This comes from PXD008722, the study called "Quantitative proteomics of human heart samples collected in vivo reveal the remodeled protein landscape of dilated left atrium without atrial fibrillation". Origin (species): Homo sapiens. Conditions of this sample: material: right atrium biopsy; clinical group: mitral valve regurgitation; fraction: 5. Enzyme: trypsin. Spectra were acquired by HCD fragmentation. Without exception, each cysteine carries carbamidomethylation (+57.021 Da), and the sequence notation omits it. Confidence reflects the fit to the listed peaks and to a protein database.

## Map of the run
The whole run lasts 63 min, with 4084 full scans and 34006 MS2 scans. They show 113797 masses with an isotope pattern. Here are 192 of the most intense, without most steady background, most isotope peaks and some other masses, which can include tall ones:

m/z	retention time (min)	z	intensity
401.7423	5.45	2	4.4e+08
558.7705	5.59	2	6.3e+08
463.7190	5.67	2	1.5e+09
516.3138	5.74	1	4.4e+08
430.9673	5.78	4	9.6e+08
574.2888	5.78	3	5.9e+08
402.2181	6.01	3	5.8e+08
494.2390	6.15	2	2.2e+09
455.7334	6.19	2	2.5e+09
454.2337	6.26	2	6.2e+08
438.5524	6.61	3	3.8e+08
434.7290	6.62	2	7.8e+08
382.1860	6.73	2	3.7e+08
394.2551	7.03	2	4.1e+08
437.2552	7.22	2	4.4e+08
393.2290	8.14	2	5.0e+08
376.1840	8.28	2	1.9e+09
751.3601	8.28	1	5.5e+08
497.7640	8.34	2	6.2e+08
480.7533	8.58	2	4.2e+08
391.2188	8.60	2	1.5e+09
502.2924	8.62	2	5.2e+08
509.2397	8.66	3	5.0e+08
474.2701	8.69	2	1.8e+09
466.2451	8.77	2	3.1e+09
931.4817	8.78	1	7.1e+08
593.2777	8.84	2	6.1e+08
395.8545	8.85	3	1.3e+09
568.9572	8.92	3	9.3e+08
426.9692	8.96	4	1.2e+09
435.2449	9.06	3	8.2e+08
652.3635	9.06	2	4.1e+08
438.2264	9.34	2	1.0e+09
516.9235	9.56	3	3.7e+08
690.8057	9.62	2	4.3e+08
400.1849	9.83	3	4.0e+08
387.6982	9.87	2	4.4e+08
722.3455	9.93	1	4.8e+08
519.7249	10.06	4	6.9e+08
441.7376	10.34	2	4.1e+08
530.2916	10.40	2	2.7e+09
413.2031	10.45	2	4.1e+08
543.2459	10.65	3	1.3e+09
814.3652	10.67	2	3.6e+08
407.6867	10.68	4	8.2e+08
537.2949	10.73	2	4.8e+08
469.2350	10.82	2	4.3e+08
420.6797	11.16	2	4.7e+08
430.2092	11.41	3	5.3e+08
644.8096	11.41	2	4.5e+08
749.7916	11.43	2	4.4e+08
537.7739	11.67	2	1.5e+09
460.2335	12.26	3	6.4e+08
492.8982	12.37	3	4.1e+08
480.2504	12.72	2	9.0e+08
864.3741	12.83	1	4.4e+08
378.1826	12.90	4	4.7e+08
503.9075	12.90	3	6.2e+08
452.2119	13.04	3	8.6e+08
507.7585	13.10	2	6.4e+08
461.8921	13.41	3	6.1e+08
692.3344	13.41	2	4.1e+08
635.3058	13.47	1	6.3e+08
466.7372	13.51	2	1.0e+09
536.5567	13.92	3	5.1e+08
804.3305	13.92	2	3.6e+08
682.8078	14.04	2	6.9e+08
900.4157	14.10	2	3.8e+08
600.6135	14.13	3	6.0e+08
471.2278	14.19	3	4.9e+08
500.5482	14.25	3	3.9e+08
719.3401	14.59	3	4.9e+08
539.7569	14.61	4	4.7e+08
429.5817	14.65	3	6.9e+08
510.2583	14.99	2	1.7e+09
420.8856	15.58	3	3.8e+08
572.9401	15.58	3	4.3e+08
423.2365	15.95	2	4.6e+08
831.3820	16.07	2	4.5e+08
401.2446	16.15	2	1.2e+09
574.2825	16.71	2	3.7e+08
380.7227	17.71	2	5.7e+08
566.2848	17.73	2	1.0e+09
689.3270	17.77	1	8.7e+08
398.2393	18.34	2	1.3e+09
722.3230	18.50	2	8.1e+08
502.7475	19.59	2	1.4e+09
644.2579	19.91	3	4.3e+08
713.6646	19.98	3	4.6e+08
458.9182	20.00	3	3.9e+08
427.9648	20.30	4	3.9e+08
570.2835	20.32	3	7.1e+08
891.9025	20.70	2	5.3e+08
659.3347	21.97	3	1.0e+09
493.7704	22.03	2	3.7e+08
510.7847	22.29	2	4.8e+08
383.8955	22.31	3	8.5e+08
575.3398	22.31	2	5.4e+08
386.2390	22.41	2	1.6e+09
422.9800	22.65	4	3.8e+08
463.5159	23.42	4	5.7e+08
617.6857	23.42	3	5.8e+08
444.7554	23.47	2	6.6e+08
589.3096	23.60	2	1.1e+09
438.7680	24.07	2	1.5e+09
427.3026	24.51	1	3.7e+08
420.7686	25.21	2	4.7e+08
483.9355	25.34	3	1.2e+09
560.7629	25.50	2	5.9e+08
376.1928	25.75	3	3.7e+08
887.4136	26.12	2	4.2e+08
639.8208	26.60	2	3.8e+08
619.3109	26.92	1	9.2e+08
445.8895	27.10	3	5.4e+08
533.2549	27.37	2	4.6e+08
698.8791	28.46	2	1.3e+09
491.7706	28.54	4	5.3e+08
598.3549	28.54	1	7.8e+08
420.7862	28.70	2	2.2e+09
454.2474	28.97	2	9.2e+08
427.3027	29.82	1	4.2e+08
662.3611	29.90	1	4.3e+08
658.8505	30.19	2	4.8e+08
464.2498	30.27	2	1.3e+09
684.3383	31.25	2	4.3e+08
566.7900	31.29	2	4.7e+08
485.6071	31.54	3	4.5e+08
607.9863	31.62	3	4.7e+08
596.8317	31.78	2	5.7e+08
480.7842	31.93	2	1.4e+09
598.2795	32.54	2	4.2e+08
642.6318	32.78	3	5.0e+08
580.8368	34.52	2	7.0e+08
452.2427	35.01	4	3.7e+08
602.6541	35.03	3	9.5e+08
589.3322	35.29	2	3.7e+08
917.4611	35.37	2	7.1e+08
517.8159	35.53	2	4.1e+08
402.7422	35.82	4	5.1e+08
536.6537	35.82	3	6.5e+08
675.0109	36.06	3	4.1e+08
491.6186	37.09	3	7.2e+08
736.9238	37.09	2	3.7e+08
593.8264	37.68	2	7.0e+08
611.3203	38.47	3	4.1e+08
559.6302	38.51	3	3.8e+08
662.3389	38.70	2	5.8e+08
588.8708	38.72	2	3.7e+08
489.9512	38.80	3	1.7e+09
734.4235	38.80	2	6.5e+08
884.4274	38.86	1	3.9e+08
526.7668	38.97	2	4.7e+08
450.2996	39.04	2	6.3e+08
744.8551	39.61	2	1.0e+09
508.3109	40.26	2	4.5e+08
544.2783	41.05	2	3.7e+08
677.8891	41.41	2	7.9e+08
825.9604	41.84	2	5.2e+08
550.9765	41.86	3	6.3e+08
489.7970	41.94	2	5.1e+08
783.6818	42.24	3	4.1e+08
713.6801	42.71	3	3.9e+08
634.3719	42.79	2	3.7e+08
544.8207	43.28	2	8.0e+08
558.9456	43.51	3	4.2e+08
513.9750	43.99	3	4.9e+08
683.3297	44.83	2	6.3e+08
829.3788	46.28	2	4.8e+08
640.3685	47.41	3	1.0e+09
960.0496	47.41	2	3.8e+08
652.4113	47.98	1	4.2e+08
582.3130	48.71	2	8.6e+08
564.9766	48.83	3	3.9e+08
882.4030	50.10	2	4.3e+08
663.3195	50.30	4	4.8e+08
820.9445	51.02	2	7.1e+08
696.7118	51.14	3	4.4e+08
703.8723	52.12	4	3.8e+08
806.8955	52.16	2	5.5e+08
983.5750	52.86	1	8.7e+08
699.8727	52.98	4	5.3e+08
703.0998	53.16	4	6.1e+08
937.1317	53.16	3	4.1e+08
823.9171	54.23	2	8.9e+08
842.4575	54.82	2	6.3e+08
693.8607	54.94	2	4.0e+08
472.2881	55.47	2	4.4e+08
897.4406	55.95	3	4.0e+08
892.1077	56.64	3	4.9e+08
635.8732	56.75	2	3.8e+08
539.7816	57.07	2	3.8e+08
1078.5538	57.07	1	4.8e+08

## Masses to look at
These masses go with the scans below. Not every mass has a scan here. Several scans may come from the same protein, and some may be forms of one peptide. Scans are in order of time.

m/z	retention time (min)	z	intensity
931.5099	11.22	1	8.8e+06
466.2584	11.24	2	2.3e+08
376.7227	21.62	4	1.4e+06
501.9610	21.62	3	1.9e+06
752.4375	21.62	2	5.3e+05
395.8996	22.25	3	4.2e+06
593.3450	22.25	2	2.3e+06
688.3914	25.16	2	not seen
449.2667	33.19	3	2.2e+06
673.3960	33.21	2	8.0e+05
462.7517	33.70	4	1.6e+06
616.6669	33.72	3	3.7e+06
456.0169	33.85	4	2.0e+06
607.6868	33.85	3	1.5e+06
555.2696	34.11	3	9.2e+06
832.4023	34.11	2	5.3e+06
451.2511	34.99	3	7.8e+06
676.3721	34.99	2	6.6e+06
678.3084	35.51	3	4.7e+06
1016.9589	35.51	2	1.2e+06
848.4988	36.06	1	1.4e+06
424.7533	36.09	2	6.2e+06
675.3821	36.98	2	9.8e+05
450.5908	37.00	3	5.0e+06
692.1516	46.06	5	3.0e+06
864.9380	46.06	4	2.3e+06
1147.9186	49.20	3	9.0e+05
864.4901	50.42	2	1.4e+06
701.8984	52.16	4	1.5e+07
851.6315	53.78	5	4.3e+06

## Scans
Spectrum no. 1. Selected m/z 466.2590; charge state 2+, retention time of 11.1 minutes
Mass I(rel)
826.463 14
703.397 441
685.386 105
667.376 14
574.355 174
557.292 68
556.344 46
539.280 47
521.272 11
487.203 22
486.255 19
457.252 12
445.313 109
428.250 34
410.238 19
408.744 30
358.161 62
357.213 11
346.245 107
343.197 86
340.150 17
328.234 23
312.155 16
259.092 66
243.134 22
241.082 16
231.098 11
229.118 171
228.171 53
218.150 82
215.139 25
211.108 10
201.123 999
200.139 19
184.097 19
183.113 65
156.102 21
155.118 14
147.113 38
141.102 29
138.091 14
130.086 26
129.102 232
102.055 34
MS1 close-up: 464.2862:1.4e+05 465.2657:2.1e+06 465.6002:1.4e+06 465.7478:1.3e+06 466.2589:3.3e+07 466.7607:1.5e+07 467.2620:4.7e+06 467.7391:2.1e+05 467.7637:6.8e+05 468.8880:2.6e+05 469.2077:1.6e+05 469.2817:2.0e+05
Likeliest peptide: DLEEVKAK [0.99]
Protein: Apolipoprotein A-I (APOA1, P02647)
Fragment annotation:
m/z 102.055: E immonium
m/z 129.102: y1-H2O
m/z 130.086: y1-NH3
m/z 147.113: y1
m/z 200.139: y2-H2O
m/z 201.123: a2
m/z 211.108: b2-H2O
m/z 215.139: int LE-CO
m/z 218.150: y2
m/z 228.171: int VK
m/z 229.118: b2
m/z 231.098: int EE-CO
m/z 241.082: int EE-H2O
m/z 243.134: int LE
m/z 259.092: int EE
m/z 328.234: y3-H2O
m/z 340.150: b3-H2O
m/z 343.197: y6-H2O²⁺
m/z 346.245: y3
m/z 357.213: int EVK
m/z 358.161: b3
m/z 408.744: y7²⁺
m/z 428.250: int EVKA
m/z 445.313: y4
m/z 457.252: p-H2O²⁺
m/z 486.255: int EEVK
m/z 487.203: b4
m/z 556.344: y5-H2O
m/z 574.355: y5
m/z 685.386: y6-H2O
m/z 703.397: y6

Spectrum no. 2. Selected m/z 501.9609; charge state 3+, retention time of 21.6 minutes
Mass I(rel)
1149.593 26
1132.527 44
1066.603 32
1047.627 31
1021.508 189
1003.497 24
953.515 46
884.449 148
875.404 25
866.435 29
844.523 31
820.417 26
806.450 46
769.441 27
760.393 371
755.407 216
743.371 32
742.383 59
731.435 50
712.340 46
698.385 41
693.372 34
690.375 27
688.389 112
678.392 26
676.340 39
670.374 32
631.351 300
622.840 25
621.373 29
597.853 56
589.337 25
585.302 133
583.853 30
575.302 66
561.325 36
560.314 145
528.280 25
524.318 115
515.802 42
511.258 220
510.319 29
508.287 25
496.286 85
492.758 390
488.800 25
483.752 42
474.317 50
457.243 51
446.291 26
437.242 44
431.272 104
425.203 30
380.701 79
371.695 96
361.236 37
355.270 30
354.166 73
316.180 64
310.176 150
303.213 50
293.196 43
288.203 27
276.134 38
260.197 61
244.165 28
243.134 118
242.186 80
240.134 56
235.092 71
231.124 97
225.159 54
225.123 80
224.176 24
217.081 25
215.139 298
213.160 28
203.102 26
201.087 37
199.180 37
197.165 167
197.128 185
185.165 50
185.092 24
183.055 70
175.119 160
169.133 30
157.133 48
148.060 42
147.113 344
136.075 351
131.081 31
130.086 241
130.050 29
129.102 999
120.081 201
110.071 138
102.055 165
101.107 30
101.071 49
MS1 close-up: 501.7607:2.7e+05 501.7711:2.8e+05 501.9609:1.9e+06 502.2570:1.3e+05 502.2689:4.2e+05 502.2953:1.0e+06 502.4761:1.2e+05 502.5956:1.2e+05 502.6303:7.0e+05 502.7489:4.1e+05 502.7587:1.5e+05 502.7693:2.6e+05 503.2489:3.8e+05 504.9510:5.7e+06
Likeliest peptide: KILKHEGLGAFYK [0.99]
Protein: Mitochondrial adenyl nucleotide antiporter SLC25A24 (SLC25A24, Q6NUK1)
Fragment annotation:
m/z 101.107: a1
m/z 102.055: E immonium
m/z 110.071: H immonium
m/z 120.081: F immonium
m/z 129.102: y1-H2O
m/z 130.086: y1-NH3
m/z 136.075: Y immonium
m/z 147.113: y1
m/z 169.133: b3-H2O²⁺
m/z 224.176: b2-H2O
m/z 225.159: b2-NH3
m/z 242.186: b2
m/z 276.134: int GAF
m/z 310.176: y2
m/z 355.270: b3
m/z 457.243: y3
m/z 488.800: b9²⁺
m/z 496.286: p-NH3³⁺
m/z 508.287: int LKHE
m/z 511.258: y9²⁺
m/z 515.802: b10-NH3²⁺
m/z 524.318: b10²⁺
m/z 528.280: y4
m/z 575.302: y10²⁺
m/z 585.302: y5
m/z 589.337: b11-NH3²⁺
m/z 597.853: b11²⁺
m/z 622.840: y11-H2O²⁺
m/z 670.374: b12-H2O²⁺
m/z 688.389: y12²⁺
m/z 698.385: y6
m/z 755.407: y7
m/z 866.435: y8-H2O
m/z 884.449: y8
m/z 1003.497: y9-H2O
m/z 1021.508: y9
m/z 1047.627: b10
m/z 1149.593: y10

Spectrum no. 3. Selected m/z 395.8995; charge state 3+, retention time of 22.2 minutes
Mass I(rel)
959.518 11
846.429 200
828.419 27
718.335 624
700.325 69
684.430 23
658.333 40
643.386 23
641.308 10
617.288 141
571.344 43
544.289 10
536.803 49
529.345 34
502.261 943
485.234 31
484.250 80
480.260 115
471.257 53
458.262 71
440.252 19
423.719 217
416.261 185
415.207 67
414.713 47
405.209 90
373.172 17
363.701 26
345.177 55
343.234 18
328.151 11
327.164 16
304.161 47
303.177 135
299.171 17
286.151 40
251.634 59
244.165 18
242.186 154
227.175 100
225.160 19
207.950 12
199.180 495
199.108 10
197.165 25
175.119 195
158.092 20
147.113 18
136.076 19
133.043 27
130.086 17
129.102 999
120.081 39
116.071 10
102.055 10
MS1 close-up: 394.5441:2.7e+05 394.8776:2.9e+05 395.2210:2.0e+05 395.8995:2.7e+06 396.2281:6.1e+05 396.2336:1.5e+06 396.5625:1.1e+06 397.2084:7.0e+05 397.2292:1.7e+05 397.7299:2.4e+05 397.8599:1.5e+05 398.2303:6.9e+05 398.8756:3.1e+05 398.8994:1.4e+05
Likeliest peptide: LLLKTDPTER [0.99]
Protein: MAP kinase-activated protein kinase 3 (MAPKAPK3, Q16644)
Fragment annotation:
m/z 102.055: E immonium
m/z 158.092: y1-NH3
m/z 175.119: y1
m/z 199.108: int PT
m/z 199.180: a2
m/z 227.175: b2
m/z 242.186: int LK
m/z 251.634: y4²⁺
m/z 286.151: y2-H2O
m/z 304.161: y2
m/z 327.164: int KTD-H2O
m/z 328.151: int PTE
m/z 343.234: int LKT
m/z 345.177: int KTD
m/z 405.209: y3
m/z 414.713: y7-H2O²⁺
m/z 415.207: y7-NH3²⁺
m/z 423.719: y7²⁺
m/z 458.262: int LKTD
m/z 471.257: y8-H2O²⁺
m/z 480.260: y8²⁺
m/z 484.250: y4-H2O
m/z 485.234: y4-NH3
m/z 502.261: y4
m/z 536.803: y9²⁺
m/z 617.288: y5
m/z 684.430: b6
m/z 700.325: y6-H2O
m/z 718.335: y6
m/z 828.419: y7-H2O
m/z 846.429: y7
m/z 959.518: y8

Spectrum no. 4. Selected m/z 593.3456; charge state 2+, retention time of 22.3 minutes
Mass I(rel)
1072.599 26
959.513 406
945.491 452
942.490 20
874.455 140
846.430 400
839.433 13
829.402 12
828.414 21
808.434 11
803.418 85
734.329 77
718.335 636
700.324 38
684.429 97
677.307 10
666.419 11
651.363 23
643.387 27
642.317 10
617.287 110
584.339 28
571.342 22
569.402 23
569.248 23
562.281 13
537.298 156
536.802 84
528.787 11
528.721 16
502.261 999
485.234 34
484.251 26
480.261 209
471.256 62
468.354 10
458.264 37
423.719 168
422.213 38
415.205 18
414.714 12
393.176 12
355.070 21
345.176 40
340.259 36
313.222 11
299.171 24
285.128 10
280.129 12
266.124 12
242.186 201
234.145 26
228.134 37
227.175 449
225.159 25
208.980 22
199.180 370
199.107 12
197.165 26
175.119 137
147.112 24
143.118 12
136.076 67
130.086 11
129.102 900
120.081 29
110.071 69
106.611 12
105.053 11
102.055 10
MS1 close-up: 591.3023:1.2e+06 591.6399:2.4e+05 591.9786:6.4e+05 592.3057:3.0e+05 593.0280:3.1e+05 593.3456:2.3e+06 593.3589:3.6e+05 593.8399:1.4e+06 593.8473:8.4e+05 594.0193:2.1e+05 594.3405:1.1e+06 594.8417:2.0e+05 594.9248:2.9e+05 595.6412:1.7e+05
Same neutral mass as scan 3, in a different charge state and at about the same time. Recurring here: scan 3's y4, y5, y6, y7, y7²⁺, y8, y8²⁺ and y9²⁺.
Likeliest peptide: LLLKTDPTER [0.99]
Protein: MAP kinase-activated protein kinase 3 (MAPKAPK3, Q16644)
Fragment annotation:
m/z 102.055: E immonium
m/z 175.119: y1
m/z 199.107: int PT
m/z 199.180: a2
m/z 227.175: b2
m/z 242.186: int LK
m/z 340.259: b3
m/z 345.176: int KTD
m/z 414.714: y7-H2O²⁺
m/z 415.205: y7-NH3²⁺
m/z 423.719: y7²⁺
m/z 468.354: b4
m/z 471.256: y8-H2O²⁺
m/z 480.261: y8²⁺
m/z 484.251: y4-H2O
m/z 485.234: y4-NH3
m/z 502.261: y4
m/z 536.802: y9²⁺
m/z 569.402: b5
m/z 584.339: p-H2O²⁺
m/z 617.287: y5
m/z 666.419: b6-H2O
m/z 684.429: b6
m/z 700.324: y6-H2O
m/z 718.335: y6
m/z 828.414: y7-H2O
m/z 829.402: y7-NH3
m/z 846.430: y7
m/z 942.490: y8-NH3
m/z 959.513: y8
m/z 1072.599: y9

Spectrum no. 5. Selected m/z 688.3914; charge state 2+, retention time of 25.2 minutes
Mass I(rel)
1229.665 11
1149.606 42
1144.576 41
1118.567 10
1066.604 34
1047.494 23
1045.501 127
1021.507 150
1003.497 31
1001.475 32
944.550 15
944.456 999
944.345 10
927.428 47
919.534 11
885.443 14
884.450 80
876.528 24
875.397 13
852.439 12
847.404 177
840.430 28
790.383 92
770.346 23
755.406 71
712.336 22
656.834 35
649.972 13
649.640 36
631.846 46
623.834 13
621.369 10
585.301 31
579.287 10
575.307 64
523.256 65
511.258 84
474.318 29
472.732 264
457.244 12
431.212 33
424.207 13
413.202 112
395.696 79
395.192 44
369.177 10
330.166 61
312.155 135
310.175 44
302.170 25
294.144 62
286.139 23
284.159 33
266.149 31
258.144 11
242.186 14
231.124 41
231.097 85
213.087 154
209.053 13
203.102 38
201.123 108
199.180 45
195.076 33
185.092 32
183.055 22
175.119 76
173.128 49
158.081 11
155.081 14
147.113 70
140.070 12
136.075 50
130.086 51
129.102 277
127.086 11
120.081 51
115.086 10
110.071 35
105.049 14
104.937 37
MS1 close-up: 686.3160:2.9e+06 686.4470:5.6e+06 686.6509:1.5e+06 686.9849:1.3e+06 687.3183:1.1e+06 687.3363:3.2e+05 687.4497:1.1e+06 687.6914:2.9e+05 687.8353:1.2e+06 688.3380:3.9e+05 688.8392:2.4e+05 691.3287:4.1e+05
Compared with scan 2, the neutral mass is about 128.09 Da lighter. The peaks in common include that scan's y3, y5, y7, y8, y9, y9²⁺, y10 and y10²⁺. Shifted by that mass: scan 2's b10 to 919.534 (b9 here).
Likeliest peptide: ILKHEGLGAFYK [0.99]
Protein: Mitochondrial adenyl nucleotide antiporter SLC25A24 (SLC25A24, Q6NUK1)
Fragment annotation:
m/z 110.071: H immonium
m/z 120.081: F immonium
m/z 129.102: y1-H2O
m/z 130.086: y1-NH3
m/z 136.075: Y immonium
m/z 147.113: y1
m/z 199.180: a2
m/z 310.175: y2
m/z 457.244: y3
m/z 474.318: b4-H2O
m/z 511.258: y9²⁺
m/z 575.307: y10²⁺
m/z 585.301: y5
m/z 621.369: b5
m/z 631.846: y11²⁺
m/z 755.406: y7
m/z 884.450: y8
m/z 919.534: b9
m/z 1003.497: y9-H2O
m/z 1021.507: y9
m/z 1066.604: b10
m/z 1149.606: y10
m/z 1229.665: b11
Probable second peptide in the scan: ETVTPGPNFQER [z=2] - y1 175.119, b2 231.097, b3 330.166, b4 431.212, y4 579.287, y6 790.383, y7 847.404, y8 944.456, y9 1045.501, y10 1144.576

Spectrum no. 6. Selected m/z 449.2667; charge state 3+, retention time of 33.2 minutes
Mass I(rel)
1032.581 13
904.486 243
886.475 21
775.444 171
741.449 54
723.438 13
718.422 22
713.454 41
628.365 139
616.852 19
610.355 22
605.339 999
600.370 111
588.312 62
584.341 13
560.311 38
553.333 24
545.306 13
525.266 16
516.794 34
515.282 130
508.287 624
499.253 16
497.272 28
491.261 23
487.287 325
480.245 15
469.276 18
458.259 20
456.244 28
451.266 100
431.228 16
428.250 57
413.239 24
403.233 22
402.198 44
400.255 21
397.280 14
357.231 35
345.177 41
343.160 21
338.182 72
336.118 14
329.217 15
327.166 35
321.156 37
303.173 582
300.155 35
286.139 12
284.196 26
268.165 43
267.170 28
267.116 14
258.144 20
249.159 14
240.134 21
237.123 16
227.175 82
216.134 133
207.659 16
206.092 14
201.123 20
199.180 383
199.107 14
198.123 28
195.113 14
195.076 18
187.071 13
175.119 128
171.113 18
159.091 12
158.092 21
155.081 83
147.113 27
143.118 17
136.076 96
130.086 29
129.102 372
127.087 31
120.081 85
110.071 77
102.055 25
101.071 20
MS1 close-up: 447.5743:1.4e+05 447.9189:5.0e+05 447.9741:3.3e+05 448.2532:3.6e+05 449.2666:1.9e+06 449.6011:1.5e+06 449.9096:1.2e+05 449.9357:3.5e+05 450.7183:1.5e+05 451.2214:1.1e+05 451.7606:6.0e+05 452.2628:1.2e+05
Likeliest peptide: IISKEGIPGLYR [0.99]
Protein: Mitochondrial adenyl nucleotide antiporter SLC25A24 (SLC25A24, Q6NUK1)
Fragment annotation:
m/z 102.055: E immonium
m/z 127.087: int PG-CO
m/z 136.076: Y immonium
m/z 143.118: int GI-CO
m/z 155.081: int PG
m/z 158.092: y1-NH3
m/z 171.113: int GI
m/z 175.119: y1
m/z 187.071: int EG
m/z 198.123: int SK-H2O
m/z 199.180: a2
m/z 201.123: int IS
m/z 216.134: int SK
m/z 227.175: b2
m/z 240.134: int KE-H2O
m/z 258.144: int KE
m/z 268.165: int GIP
m/z 300.155: int EGI
m/z 303.173: y5²⁺
m/z 321.156: y2-NH3
m/z 327.166: int SKE-H2O
m/z 329.217: int ISK
m/z 338.182: y2
m/z 345.177: int SKE
m/z 402.198: int SKEG
m/z 428.250: int KEGI
m/z 431.228: int PGLY
m/z 451.266: y3
m/z 458.259: int ISKE
m/z 491.261: y4-NH3
m/z 508.287: y4
m/z 516.794: y9²⁺
m/z 553.333: b5-H2O
m/z 560.311: y10²⁺
m/z 588.312: y5-NH3
m/z 600.370: a6
m/z 605.339: y5
m/z 610.355: b6-H2O
m/z 616.852: y11²⁺
m/z 628.365: b6
m/z 713.454: a7
m/z 718.422: y6
m/z 723.438: b7-H2O
m/z 741.449: b7
m/z 775.444: y7
m/z 886.475: y8-H2O
m/z 904.486: y8
m/z 1032.581: y9

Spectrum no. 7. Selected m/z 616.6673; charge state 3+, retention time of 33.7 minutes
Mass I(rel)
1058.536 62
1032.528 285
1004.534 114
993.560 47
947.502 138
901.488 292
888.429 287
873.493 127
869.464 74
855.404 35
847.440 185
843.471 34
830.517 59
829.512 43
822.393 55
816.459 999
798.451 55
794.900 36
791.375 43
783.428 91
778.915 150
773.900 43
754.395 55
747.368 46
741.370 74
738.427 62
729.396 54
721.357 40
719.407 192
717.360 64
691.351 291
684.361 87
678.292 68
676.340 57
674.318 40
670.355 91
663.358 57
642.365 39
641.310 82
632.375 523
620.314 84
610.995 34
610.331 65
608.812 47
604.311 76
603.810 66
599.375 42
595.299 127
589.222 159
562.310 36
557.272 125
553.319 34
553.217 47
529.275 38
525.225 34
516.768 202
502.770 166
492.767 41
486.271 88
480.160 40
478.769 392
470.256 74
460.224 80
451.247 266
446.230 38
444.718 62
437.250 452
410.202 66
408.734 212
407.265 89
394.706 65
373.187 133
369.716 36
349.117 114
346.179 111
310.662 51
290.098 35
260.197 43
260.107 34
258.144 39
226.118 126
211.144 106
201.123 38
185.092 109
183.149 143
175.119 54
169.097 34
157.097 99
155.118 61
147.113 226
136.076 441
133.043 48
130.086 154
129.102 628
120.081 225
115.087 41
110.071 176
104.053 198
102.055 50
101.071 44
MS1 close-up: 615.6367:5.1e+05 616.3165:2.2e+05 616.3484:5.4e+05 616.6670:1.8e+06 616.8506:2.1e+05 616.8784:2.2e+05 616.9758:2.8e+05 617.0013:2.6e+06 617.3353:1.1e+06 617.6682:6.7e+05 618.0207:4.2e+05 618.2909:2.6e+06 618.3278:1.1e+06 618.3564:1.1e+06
Likeliest peptide: YKNREPLMPSPQFIK [0.99]
Protein: Mitochondrial import receptor subunit TOM70 (TOMM70, O94826)
Fragment annotation:
m/z 101.071: Q immonium
m/z 102.055: E immonium
m/z 104.053: M immonium
m/z 120.081: F immonium
m/z 129.102: y1-H2O
m/z 130.086: y1-NH3
m/z 136.076: Y immonium
m/z 147.113: y1
m/z 157.097: int PS-CO
m/z 183.149: int PL-CO
m/z 185.092: int PS
m/z 211.144: int PL
m/z 226.118: int PQ
m/z 260.197: y2
m/z 346.179: b5²⁺
m/z 373.187: int PQF
m/z 394.706: b6²⁺
m/z 407.265: y3
m/z 408.734: y7²⁺
m/z 410.202: int PSPQ
m/z 451.247: b7²⁺
m/z 486.271: int PQFI
m/z 516.768: b8²⁺
m/z 557.272: int PSPQF
m/z 562.310: b4
m/z 608.812: b10²⁺
m/z 610.995: p-NH3³⁺
m/z 632.375: y5
m/z 663.358: a5
m/z 670.355: int PSPQFI
m/z 674.318: b5-NH3
m/z 691.351: b5
m/z 719.407: y6
m/z 778.915: y13²⁺
m/z 794.900: b13²⁺
m/z 798.451: y7-H2O
m/z 816.459: y7
m/z 873.493: a7
m/z 901.488: b7
m/z 947.502: y8
m/z 1004.534: a8
m/z 1032.528: b8

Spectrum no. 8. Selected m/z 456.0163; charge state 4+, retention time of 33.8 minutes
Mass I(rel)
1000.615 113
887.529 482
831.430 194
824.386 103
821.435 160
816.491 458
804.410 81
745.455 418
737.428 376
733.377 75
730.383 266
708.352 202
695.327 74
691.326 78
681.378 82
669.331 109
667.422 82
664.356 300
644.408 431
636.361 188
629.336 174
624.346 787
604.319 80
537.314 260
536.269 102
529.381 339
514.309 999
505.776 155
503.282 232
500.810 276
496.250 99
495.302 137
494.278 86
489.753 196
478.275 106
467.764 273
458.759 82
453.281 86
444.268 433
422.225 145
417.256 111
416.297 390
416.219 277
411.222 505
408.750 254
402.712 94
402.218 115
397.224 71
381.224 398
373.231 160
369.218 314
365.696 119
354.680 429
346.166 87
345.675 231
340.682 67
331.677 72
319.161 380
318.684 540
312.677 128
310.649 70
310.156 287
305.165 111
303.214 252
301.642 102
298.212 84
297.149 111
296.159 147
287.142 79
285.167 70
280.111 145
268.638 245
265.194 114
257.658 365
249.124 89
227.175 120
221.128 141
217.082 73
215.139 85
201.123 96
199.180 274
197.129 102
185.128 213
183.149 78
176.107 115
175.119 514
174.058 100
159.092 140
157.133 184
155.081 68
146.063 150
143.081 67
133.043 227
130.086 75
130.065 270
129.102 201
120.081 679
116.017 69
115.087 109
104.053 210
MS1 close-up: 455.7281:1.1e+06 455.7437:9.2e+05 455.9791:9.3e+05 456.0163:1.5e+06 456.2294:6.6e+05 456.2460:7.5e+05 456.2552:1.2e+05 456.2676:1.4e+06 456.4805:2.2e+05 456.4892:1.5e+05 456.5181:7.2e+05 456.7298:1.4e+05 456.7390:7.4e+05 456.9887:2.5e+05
Likeliest peptide: QRHNTALLAATDLLKR [0.99]
Protein: Ubiquinone biosynthesis monooxygenase COQ6, mitochondrial (COQ6, Q9Y2Z9)
Fragment annotation:
m/z 115.087: int AA-CO
m/z 143.081: int AA
m/z 157.133: int AL-CO
m/z 175.119: y1
m/z 185.128: int AL
m/z 199.180: int LL-CO
m/z 217.082: int TD
m/z 227.175: int LL
m/z 265.194: y4²⁺
m/z 268.638: b4²⁺
m/z 285.167: b2
m/z 298.212: int ALL
m/z 303.214: y2
m/z 310.156: b5-H2O²⁺
m/z 310.649: b5-NH3²⁺
m/z 319.161: b5²⁺
m/z 345.675: b6-H2O²⁺
m/z 346.166: b6-NH3²⁺
m/z 354.680: b6²⁺
m/z 373.231: y6²⁺
m/z 402.218: b7-H2O²⁺
m/z 402.712: b7-NH3²⁺
m/z 408.750: y7²⁺
m/z 411.222: b7²⁺
m/z 416.297: y3
m/z 422.225: b3
m/z 444.268: y8²⁺
m/z 458.759: b8-H2O²⁺
m/z 467.764: b8²⁺
m/z 494.278: b9-H2O²⁺
m/z 500.810: y9²⁺
m/z 503.282: b9²⁺
m/z 529.381: y4
m/z 536.269: b4
m/z 644.408: y5
m/z 691.326: b6-NH3
m/z 708.352: b6
m/z 745.455: y6
m/z 804.410: b7-NH3
m/z 816.491: y7
m/z 821.435: b7
m/z 887.529: y8
m/z 1000.615: y9
Probable second peptide in the scan: ELRPWCFTTDPNKR [z=4] - y3 417.256, y4 514.309, y5 629.336, y6 730.383, y7 831.430

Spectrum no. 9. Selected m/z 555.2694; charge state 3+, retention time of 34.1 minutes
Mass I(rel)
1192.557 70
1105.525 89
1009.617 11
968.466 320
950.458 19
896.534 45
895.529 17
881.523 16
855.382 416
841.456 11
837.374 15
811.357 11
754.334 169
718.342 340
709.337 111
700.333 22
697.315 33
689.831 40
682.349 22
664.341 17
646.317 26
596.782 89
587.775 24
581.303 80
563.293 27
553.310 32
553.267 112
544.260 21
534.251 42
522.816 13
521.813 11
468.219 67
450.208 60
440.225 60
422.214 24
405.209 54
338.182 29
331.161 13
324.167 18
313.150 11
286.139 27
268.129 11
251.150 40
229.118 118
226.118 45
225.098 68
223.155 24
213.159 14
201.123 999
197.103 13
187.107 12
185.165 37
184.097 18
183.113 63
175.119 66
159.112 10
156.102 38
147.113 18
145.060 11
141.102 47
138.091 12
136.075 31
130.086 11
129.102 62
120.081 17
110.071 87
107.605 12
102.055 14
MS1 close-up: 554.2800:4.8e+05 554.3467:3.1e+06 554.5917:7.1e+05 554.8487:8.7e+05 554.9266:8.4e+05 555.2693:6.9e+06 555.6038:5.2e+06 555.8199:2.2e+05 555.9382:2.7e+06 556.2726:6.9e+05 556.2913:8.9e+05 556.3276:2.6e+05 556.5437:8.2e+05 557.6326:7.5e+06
Likeliest peptide: DLGSVSHLTGYETER [0.99]
Protein: Ubiquinone biosynthesis monooxygenase COQ6, mitochondrial (COQ6, Q9Y2Z9)
Fragment annotation:
m/z 102.055: E immonium
m/z 110.071: H immonium
m/z 136.075: Y immonium
m/z 145.060: int GS
m/z 159.112: int SV-CO
m/z 175.119: y1
m/z 187.107: int SV
m/z 197.103: int SH-CO
m/z 201.123: a2
m/z 223.155: int HL-CO
m/z 225.098: int SH
m/z 229.118: b2
m/z 251.150: int HL
m/z 268.129: b3-H2O
m/z 286.139: b3
m/z 324.167: int VSH
m/z 331.161: int GSVS
m/z 338.182: int SHL
m/z 405.209: y3
m/z 534.251: y4
m/z 544.260: y9-H2O²⁺
m/z 553.267: y9²⁺
m/z 587.775: y10-H2O²⁺
m/z 596.782: y10²⁺
m/z 646.317: y11²⁺
m/z 689.831: y12²⁺
m/z 697.315: y5
m/z 709.337: y13-H2O²⁺
m/z 718.342: y13²⁺
m/z 754.334: y6
m/z 837.374: y7-H2O
m/z 855.382: y7
m/z 950.458: y8-H2O
m/z 968.466: y8
m/z 1105.525: y9
m/z 1192.557: y10

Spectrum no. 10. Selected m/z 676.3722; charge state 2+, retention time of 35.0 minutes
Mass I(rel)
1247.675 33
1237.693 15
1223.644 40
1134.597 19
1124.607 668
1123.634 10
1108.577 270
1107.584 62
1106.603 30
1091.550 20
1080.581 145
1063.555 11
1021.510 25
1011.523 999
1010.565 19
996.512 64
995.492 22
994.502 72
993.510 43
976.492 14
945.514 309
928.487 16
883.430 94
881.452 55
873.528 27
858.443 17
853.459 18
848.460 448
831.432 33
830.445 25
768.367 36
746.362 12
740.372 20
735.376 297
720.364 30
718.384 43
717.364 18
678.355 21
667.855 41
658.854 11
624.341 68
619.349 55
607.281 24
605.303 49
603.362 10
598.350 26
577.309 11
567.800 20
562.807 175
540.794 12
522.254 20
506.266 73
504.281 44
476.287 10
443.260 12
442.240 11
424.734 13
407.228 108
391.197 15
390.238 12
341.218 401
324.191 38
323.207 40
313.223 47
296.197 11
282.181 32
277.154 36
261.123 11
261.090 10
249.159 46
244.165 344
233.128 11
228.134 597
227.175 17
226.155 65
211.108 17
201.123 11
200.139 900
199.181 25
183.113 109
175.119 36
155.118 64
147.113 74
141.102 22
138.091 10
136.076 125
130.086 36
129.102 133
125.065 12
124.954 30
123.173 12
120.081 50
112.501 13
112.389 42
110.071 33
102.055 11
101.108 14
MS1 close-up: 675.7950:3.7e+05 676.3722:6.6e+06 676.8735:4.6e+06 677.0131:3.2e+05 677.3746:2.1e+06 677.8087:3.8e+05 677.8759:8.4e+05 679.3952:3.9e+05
Likeliest peptide: NLLYLGRDYPK [0.99]
Protein: Electron transfer flavoprotein regulatory factor 1 (ETFRF1, Q6IPR1)
Fragment annotation:
m/z 101.108: K immonium
m/z 129.102: y1-H2O
m/z 130.086: y1-NH3
m/z 136.076: Y immonium
m/z 147.113: y1
m/z 199.181: int LL-CO
m/z 200.139: a2
m/z 211.108: b2-NH3
m/z 226.155: y2-H2O
m/z 227.175: int LL
m/z 228.134: b2
m/z 233.128: int YP-CO
m/z 244.165: y2
m/z 249.159: int LY-CO
m/z 261.123: int YP
m/z 277.154: int LY
m/z 313.223: a3
m/z 323.207: b3-H2O
m/z 324.191: b3-NH3
m/z 341.218: b3
m/z 390.238: int LLY
m/z 407.228: y3
m/z 424.734: y7²⁺
m/z 442.240: int LGRD
m/z 476.287: a4
m/z 504.281: b4
m/z 506.266: y8²⁺
m/z 522.254: y4
m/z 562.807: y9²⁺
m/z 619.349: y10²⁺
m/z 667.855: p-NH3²⁺
m/z 678.355: y5
m/z 717.364: y6-H2O
m/z 735.376: y6
m/z 830.445: y7-H2O
m/z 831.432: y7-NH3
m/z 848.460: y7
m/z 928.487: b8-NH3
m/z 945.514: b8
m/z 993.510: y8-H2O
m/z 994.502: y8-NH3
m/z 1011.523: y8
m/z 1080.581: a9
m/z 1091.550: b9-NH3
m/z 1106.603: y9-H2O
m/z 1107.584: y9-NH3
m/z 1108.577: b9
m/z 1124.607: y9
m/z 1237.693: y10

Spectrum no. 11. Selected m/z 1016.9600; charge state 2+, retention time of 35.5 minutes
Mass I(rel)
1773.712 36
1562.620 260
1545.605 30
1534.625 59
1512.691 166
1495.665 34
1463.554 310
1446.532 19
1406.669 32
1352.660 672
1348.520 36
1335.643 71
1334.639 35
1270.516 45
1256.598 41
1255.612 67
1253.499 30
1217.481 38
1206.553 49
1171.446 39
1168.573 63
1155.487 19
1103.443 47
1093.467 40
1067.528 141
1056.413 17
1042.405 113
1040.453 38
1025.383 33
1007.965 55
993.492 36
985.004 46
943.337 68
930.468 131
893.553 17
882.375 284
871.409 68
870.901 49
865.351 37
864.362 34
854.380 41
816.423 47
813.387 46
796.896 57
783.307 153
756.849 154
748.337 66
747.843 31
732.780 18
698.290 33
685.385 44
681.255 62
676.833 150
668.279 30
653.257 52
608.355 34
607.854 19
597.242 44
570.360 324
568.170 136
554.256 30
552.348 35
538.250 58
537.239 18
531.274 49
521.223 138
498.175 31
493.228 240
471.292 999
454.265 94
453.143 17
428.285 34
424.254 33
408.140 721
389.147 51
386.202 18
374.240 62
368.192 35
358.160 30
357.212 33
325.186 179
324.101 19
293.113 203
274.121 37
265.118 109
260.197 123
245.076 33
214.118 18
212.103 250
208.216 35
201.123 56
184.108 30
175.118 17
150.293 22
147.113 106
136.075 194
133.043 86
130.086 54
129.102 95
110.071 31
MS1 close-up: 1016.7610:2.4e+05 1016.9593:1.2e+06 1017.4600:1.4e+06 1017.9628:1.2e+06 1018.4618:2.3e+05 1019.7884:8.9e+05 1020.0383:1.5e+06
Likeliest peptide: YEDICPSTHNMDVPNIK [0.99]
Protein: Eukaryotic translation initiation factor 5A-1 (EIF5A, P63241) (or a close relative)
Fragment annotation:
m/z 110.071: H immonium
m/z 129.102: y1-H2O
m/z 130.086: y1-NH3
m/z 133.043: C(cam) immonium
m/z 136.075: Y immonium
m/z 147.113: y1
m/z 184.108: int PN-CO
m/z 212.103: int PN
m/z 245.076: int ED
m/z 260.197: y2
m/z 265.118: a2
m/z 274.121: int IC
m/z 293.113: b2
m/z 325.186: int PNI
m/z 357.212: y3-NH3
m/z 358.160: int EDI
m/z 374.240: y3
m/z 389.147: int DIC
m/z 408.140: b3
m/z 424.254: int VPNI
m/z 454.265: y4-NH3
m/z 471.292: y4
m/z 493.228: a4
m/z 498.175: int HNMD
m/z 521.223: b4
m/z 537.239: int PSTHN
m/z 570.360: y5
m/z 653.257: a5
m/z 668.279: int PSTHNM
m/z 676.833: y12²⁺
m/z 681.255: b5
m/z 685.385: y6
m/z 747.843: y13-H2O²⁺
m/z 748.337: y13-NH3²⁺
m/z 756.849: y13²⁺
m/z 813.387: y14²⁺
m/z 816.423: y7
m/z 870.901: y15²⁺
m/z 871.409: y15²⁺ M+1
m/z 930.468: y8
m/z 1067.528: y9
m/z 1103.443: b9
m/z 1168.573: y10
m/z 1217.481: b10
m/z 1255.612: y11
m/z 1334.639: y12-H2O
m/z 1335.643: y12-NH3
m/z 1348.520: b11
m/z 1352.660: y12
m/z 1446.532: b12-NH3
m/z 1463.554: b12
m/z 1495.665: y13-NH3
m/z 1512.691: y13
m/z 1534.625: a13
m/z 1545.605: b13-NH3
m/z 1562.620: b13
m/z 1773.712: b15

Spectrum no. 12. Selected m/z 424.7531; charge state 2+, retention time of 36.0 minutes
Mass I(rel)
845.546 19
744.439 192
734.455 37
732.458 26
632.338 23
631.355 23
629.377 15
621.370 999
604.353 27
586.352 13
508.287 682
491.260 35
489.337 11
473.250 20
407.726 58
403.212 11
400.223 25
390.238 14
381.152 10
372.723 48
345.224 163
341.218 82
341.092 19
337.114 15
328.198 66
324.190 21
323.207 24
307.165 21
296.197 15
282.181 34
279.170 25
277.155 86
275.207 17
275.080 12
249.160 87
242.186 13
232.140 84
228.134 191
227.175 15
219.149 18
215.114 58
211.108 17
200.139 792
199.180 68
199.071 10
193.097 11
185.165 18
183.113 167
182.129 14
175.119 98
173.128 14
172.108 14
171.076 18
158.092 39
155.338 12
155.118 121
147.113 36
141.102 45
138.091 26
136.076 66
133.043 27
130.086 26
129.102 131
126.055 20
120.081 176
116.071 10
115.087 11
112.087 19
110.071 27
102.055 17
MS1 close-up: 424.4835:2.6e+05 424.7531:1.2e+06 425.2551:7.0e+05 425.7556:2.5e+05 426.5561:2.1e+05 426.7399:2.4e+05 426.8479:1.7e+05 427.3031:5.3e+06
Relative to scan 10, this peptide measures about 503.24 Da lighter. Shared peaks include that scan's b2 and b3. Moved by the same mass: scan 10's y5 to 175.119 (y1 here), y6 to 232.140 (y2 here), y7 to 345.224 (y3 here), y8 to 508.287 (y4 here), y9 to 621.370 (y5 here).
Likeliest peptide: NLLYLGR [0.99]
Protein: Electron transfer flavoprotein regulatory factor 1 (ETFRF1, Q6IPR1)
Fragment annotation:
m/z 112.087: R-NH3 immonium
m/z 136.076: Y immonium
m/z 158.092: y1-NH3
m/z 175.119: y1
m/z 199.180: int LL-CO
m/z 200.139: a2
m/z 211.108: b2-NH3
m/z 215.114: y2-NH3
m/z 227.175: int LL
m/z 228.134: b2
m/z 232.140: y2
m/z 249.160: int LY-CO
m/z 277.155: int LY
m/z 323.207: b3-H2O
m/z 324.190: b3-NH3
m/z 328.198: y3-NH3
m/z 341.218: b3
m/z 345.224: y3
m/z 390.238: int LLY
m/z 491.260: y4-NH3
m/z 508.287: y4
m/z 621.370: y5
m/z 734.455: y6

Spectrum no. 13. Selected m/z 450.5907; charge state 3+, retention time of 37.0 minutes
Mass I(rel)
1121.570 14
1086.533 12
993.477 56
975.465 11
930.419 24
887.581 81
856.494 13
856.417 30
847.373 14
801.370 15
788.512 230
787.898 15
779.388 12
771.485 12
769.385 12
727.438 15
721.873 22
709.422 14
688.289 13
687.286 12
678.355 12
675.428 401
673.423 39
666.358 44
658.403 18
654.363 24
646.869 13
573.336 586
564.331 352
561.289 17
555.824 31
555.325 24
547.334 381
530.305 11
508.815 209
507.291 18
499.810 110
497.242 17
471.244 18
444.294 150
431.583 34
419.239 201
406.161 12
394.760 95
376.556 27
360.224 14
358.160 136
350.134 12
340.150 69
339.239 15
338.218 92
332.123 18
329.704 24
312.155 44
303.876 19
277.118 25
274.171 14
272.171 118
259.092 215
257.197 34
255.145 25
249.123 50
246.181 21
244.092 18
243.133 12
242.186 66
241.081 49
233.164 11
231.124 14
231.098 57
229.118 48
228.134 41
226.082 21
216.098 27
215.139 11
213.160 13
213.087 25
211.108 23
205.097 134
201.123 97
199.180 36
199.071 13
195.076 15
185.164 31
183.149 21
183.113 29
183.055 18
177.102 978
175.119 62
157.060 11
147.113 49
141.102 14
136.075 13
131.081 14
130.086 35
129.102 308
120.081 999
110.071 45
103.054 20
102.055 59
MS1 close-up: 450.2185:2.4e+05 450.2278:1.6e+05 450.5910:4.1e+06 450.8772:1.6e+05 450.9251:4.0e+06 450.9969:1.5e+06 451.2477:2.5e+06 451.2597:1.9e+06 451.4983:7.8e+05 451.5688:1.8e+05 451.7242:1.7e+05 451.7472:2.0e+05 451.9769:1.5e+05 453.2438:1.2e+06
Likeliest peptide: GFEEVIKKFPR [0.99]
Protein: Mitochondrial import receptor subunit TOM70 (TOMM70, O94826)
Fragment annotation:
m/z 102.055: E immonium
m/z 120.081: F immonium
m/z 175.119: y1
m/z 177.102: a2
m/z 185.164: int VI-CO
m/z 201.123: int EV-CO
m/z 205.097: b2
m/z 211.108: int EV-H2O
m/z 213.160: int VI
m/z 229.118: int EV
m/z 231.098: int EE-CO
m/z 241.081: int EE-H2O
m/z 242.186: int IK
m/z 249.123: int FE-CO
m/z 255.145: y2-NH3
m/z 257.197: int KK
m/z 259.092: int EE
m/z 272.171: y2
m/z 274.171: y4²⁺
m/z 277.118: int FE
m/z 329.704: y5-NH3²⁺
m/z 338.218: y5²⁺
m/z 340.150: int EEV-H2O
m/z 358.160: int EEV
m/z 394.760: y6²⁺
m/z 406.161: int FEE
m/z 419.239: y3
m/z 431.583: y10³⁺
m/z 444.294: y7²⁺
m/z 471.244: int EEVI
m/z 499.810: y8-H2O²⁺
m/z 508.815: y8²⁺
m/z 530.305: y4-NH3
m/z 547.334: y4
m/z 564.331: y9-H2O²⁺
m/z 573.336: y9²⁺
m/z 646.869: y10²⁺
m/z 658.403: y5-NH3
m/z 675.428: y5
m/z 771.485: y6-NH3
m/z 788.512: y6
m/z 887.581: y7

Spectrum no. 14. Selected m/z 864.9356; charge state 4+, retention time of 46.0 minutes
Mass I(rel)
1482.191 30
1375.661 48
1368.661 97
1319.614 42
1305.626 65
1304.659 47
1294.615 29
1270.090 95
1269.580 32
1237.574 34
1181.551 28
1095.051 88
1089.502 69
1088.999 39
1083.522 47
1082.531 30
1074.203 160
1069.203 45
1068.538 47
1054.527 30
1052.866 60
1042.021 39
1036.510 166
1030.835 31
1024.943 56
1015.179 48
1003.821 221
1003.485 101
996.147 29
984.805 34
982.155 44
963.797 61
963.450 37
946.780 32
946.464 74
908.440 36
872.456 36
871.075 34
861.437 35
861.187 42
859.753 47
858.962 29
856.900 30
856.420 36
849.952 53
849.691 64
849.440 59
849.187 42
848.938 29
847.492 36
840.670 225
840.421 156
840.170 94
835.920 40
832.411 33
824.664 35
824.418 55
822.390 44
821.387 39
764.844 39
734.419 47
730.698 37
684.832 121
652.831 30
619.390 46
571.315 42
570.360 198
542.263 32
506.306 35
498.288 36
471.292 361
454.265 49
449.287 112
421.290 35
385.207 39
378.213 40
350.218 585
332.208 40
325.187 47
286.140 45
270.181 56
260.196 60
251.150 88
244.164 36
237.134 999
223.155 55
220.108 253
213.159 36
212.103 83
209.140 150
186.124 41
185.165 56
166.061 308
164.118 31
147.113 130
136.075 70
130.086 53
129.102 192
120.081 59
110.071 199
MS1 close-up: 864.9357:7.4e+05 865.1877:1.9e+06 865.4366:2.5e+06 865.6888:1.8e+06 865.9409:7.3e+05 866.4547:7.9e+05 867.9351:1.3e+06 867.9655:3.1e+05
Against scan 11, the neutral mass is about 1423.81 Da heavier. The peaks in common include scan 11's y1, y2, y4 and y5.
Likeliest peptide: VHLVGIDIFTGKKYEDICPSTHNM[Oxidation]DVPNIK [0.99]
Protein: Eukaryotic translation initiation factor 5A-1 (EIF5A, P63241) (or a close relative)
Fragment annotation:
m/z 110.071: H immonium
m/z 120.081: F immonium
m/z 129.102: y1-H2O
m/z 130.086: y1-NH3
m/z 136.075: Y immonium
m/z 147.113: y1
m/z 185.165: int LV-CO
m/z 186.124: int GK
m/z 209.140: a2
m/z 212.103: int PN
m/z 213.159: int LV
m/z 223.155: int HL-CO
m/z 237.134: b2
m/z 251.150: int HL
m/z 260.196: y2
m/z 270.181: int LVG
m/z 286.140: int GID
m/z 325.187: int PNI
m/z 332.208: b3-H2O
m/z 350.218: b3
m/z 385.207: int VGID
m/z 421.290: a4
m/z 449.287: b4
m/z 454.265: y4-NH3
m/z 471.292: y4
m/z 506.306: b5
m/z 542.263: y9²⁺
m/z 570.360: y5
m/z 619.390: b6
m/z 652.831: y12-CH4SO²⁺
m/z 684.832: y12²⁺
m/z 734.419: b7
m/z 764.844: y13²⁺
m/z 821.387: y14²⁺
m/z 832.411: y7
m/z 840.170: y29⁴⁺
m/z 840.421: y29⁴⁺ M+1
m/z 840.670: y29⁴⁺ M+2
m/z 847.492: b8
m/z 848.938: p-CH4SO⁴⁺
m/z 849.187: p-CH4SO⁴⁺ M+1
m/z 849.440: p-CH4SO⁴⁺ M+2
m/z 849.691: p-CH4SO⁴⁺ M+3
m/z 908.440: y23³⁺
m/z 946.464: y8
m/z 946.780: y24³⁺
m/z 996.147: b26³⁺
m/z 1003.485: y26³⁺
m/z 1003.821: y26³⁺ M+1
m/z 1024.943: y17²⁺
m/z 1036.510: y27³⁺
m/z 1074.203: y28³⁺
m/z 1083.522: y9
m/z 1088.999: y18²⁺
m/z 1089.502: y18²⁺ M+1
m/z 1181.551: y20²⁺
m/z 1304.659: y12-CH4SO
m/z 1305.626: y22²⁺
m/z 1368.661: y12

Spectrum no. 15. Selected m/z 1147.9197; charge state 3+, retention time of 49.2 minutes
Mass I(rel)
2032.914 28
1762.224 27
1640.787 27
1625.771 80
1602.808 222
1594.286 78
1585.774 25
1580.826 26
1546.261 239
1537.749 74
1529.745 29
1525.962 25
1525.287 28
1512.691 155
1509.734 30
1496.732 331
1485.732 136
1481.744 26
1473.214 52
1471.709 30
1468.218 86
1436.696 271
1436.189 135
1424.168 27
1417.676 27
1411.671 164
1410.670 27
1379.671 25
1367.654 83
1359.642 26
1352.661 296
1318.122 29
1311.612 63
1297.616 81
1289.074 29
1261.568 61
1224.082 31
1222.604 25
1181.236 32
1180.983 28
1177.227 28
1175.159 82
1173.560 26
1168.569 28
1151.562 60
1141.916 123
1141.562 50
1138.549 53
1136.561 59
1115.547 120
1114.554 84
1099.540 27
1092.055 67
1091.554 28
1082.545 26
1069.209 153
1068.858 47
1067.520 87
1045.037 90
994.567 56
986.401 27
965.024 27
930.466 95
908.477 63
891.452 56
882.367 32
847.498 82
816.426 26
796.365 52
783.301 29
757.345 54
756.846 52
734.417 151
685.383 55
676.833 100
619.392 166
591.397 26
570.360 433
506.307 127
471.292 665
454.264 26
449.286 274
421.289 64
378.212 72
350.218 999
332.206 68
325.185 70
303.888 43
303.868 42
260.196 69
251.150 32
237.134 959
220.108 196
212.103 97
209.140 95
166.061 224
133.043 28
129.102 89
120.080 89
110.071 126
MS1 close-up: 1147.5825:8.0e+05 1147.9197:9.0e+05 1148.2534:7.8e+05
Likeliest peptide: VHLVGIDIFTGKKYEDICPSTHNMDVPNIK as its M+1 isotope [0.99]
Protein: Eukaryotic translation initiation factor 5A-1 (EIF5A, P63241) (or a close relative)
Fragment annotation:
m/z 110.071: H immonium
m/z 120.080: F immonium
m/z 129.102: y1-H2O
m/z 133.043: C(cam) immonium
m/z 209.140: a2
m/z 212.103: int PN
m/z 237.134: b2
m/z 251.150: int HL
m/z 260.196: y2
m/z 325.185: int PNI
m/z 332.206: b3-H2O
m/z 350.218: b3
m/z 421.289: a4
m/z 449.286: b4
m/z 454.264: y4-NH3
m/z 471.292: y4
m/z 506.307: b5
m/z 570.360: y5
m/z 591.397: a6
m/z 619.392: b6
m/z 676.833: y12²⁺
m/z 685.383: y6
m/z 734.417: b7
m/z 756.846: y13²⁺
m/z 757.345: y13²⁺ M+1
m/z 816.426: y7
m/z 847.498: b8
m/z 908.477: b16²⁺
m/z 930.466: y8
m/z 965.024: b17²⁺
m/z 994.567: b9
m/z 1045.037: b18²⁺
m/z 1067.520: y9
m/z 1114.554: y29³⁺
m/z 1141.916: p-NH3³⁺
m/z 1168.569: y10
m/z 1173.560: y20²⁺
m/z 1224.082: y21²⁺
m/z 1297.616: y22²⁺
m/z 1352.661: y12
m/z 1411.671: y24²⁺
m/z 1436.189: b25²⁺
m/z 1436.696: b25²⁺ M+1
m/z 1468.218: y25²⁺
m/z 1485.732: b26²⁺
m/z 1496.732: y26²⁺
m/z 1512.691: y13
m/z 1537.749: y27-NH3²⁺
m/z 1546.261: y27²⁺
m/z 1594.286: y28-NH3²⁺
m/z 1602.808: y28²⁺
m/z 1625.771: y14
m/z 2032.914: y17

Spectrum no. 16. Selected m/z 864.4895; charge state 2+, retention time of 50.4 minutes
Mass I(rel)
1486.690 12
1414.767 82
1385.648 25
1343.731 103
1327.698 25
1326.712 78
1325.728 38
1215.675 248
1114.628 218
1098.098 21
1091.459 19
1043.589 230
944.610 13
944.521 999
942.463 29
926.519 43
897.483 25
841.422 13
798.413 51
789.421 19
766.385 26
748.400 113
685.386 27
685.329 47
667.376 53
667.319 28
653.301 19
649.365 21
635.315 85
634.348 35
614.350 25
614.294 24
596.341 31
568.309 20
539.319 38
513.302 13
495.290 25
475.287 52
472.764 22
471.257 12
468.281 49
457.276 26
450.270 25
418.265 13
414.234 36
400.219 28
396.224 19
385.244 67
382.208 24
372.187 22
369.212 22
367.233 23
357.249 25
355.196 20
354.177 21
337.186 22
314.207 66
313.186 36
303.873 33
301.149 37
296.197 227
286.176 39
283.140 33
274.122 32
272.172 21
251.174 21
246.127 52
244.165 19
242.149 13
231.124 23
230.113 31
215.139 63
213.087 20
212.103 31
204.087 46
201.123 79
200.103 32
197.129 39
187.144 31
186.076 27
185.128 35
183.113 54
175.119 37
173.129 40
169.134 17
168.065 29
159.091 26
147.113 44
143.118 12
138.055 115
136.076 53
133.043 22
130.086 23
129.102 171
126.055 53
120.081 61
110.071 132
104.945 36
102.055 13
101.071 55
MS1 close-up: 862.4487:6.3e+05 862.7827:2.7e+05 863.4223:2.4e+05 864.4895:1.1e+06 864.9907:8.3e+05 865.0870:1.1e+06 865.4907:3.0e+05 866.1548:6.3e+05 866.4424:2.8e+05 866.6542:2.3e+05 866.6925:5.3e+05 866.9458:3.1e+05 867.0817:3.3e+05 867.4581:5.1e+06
Likeliest peptide: VTLAQTAVPVLCGSALK [0.99]
Protein: Ribosome-releasing factor 2, mitochondrial (GFM2, Q969S9)
Fragment annotation:
m/z 101.071: Q immonium
m/z 129.102: y1-H2O
m/z 130.086: y1-NH3
m/z 133.043: C(cam) immonium
m/z 147.113: y1
m/z 169.134: int VP-CO
m/z 173.129: a2
m/z 183.113: b2-H2O
m/z 185.128: int LA
m/z 187.144: int TL-CO
m/z 197.129: int VP
m/z 200.103: int AQ
m/z 201.123: b2
m/z 212.103: int QT-H2O
m/z 215.139: int TL
m/z 230.113: int QT
m/z 246.127: int LC-CO
m/z 274.122: int LC
m/z 283.140: int AQT-H2O
m/z 286.176: int TLA
m/z 296.197: b3-H2O
m/z 301.149: int AQT
m/z 313.186: int LAQ
m/z 314.207: b3
m/z 357.249: a4
m/z 367.233: b4-H2O
m/z 369.212: int TAVP
m/z 372.187: int AQTA
m/z 385.244: b4
m/z 400.219: int QTAV
m/z 414.234: int TLAQ
m/z 418.265: y4
m/z 457.276: y5-H2O
m/z 472.764: y9²⁺
m/z 475.287: y5
m/z 495.290: b5-H2O
m/z 513.302: b5
m/z 596.341: b6-H2O
m/z 614.294: int PVLCGS
m/z 614.350: b6
m/z 635.315: y6
m/z 667.376: b7-H2O
m/z 685.386: b7
m/z 748.400: y7
m/z 926.519: y9-H2O
m/z 944.521: y9
m/z 1043.589: y10
m/z 1114.628: y11
m/z 1215.675: y12
m/z 1325.728: y13-H2O
m/z 1326.712: y13-NH3
m/z 1343.731: y13
m/z 1414.767: y14

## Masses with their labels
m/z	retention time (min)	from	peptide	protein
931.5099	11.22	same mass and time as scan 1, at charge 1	DLEEVKAK	APOA1
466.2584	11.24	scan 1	DLEEVKAK	APOA1
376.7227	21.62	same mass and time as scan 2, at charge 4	KILKHEGLGAFYK	SLC25A24
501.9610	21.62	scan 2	KILKHEGLGAFYK	SLC25A24
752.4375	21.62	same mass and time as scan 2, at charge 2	KILKHEGLGAFYK	SLC25A24
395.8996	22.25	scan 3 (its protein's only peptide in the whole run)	LLLKTDPTER	MAPKAPK3 (rests on one peptide)
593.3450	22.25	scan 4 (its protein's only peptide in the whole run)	LLLKTDPTER	MAPKAPK3 (rests on one peptide)
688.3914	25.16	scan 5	ILKHEGLGAFYK	SLC25A24
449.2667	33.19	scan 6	IISKEGIPGLYR	SLC25A24
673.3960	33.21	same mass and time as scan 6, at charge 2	IISKEGIPGLYR	SLC25A24
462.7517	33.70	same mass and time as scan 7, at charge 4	YKNREPLMPSPQFIK	TOMM70
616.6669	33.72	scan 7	YKNREPLMPSPQFIK	TOMM70
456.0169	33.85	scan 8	QRHNTALLAATDLLKR	COQ6
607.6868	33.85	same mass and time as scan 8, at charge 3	QRHNTALLAATDLLKR	COQ6
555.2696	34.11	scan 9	DLGSVSHLTGYETER	COQ6
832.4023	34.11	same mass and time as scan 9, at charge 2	DLGSVSHLTGYETER	COQ6
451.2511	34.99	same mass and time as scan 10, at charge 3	NLLYLGRDYPK	ETFRF1
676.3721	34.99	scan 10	NLLYLGRDYPK	ETFRF1
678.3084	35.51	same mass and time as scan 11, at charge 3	YEDICPSTHNMDVPNIK	EIF5A (or a close relative)
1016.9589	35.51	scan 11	YEDICPSTHNMDVPNIK	EIF5A (or a close relative)
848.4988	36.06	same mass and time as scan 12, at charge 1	NLLYLGR	ETFRF1
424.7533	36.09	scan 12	NLLYLGR	ETFRF1
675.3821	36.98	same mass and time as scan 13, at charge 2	GFEEVIKKFPR	TOMM70
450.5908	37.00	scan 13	GFEEVIKKFPR	TOMM70
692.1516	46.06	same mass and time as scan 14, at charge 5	VHLVGIDIFTGKKYEDICPSTHNM[Oxidation]DVPNIK	EIF5A (or a close relative)
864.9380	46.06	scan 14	VHLVGIDIFTGKKYEDICPSTHNM[Oxidation]DVPNIK	EIF5A (or a close relative)
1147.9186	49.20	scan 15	VHLVGIDIFTGKKYEDICPSTHNMDVPNIK as its M+1 isotope	EIF5A (or a close relative)
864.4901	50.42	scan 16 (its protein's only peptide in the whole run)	VTLAQTAVPVLCGSALK	GFM2 (rests on one peptide)
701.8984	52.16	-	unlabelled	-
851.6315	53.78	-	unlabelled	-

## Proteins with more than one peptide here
- Scans 2, 5 and 6: 3 peptides of Mitochondrial adenyl nucleotide antiporter SLC25A24 (SLC25A24, Q6NUK1). These scans cover residues 333-345 and 434-445 of its 477 residues.
- Scans 7 and 13: 2 peptides of Mitochondrial import receptor subunit TOM70 (TOMM70, O94826). These scans cover residues 244-258 and 464-474 of its 608 residues.
- Scans 8 and 9: 2 peptides of Ubiquinone biosynthesis monooxygenase COQ6, mitochondrial (COQ6, Q9Y2Z9). These scans cover residues 402-432 of its 468 residues.
- Scans 10 and 12: 2 peptides of Electron transfer flavoprotein regulatory factor 1 (ETFRF1, Q6IPR1). These scans cover residues 17-27 of its 90 residues.
- Scans 11, 14 and 15: 2 peptides of Eukaryotic translation initiation factor 5A-1 (EIF5A, P63241). These scans cover residues 56-85 of its 154 residues. Each could also come from a close relative.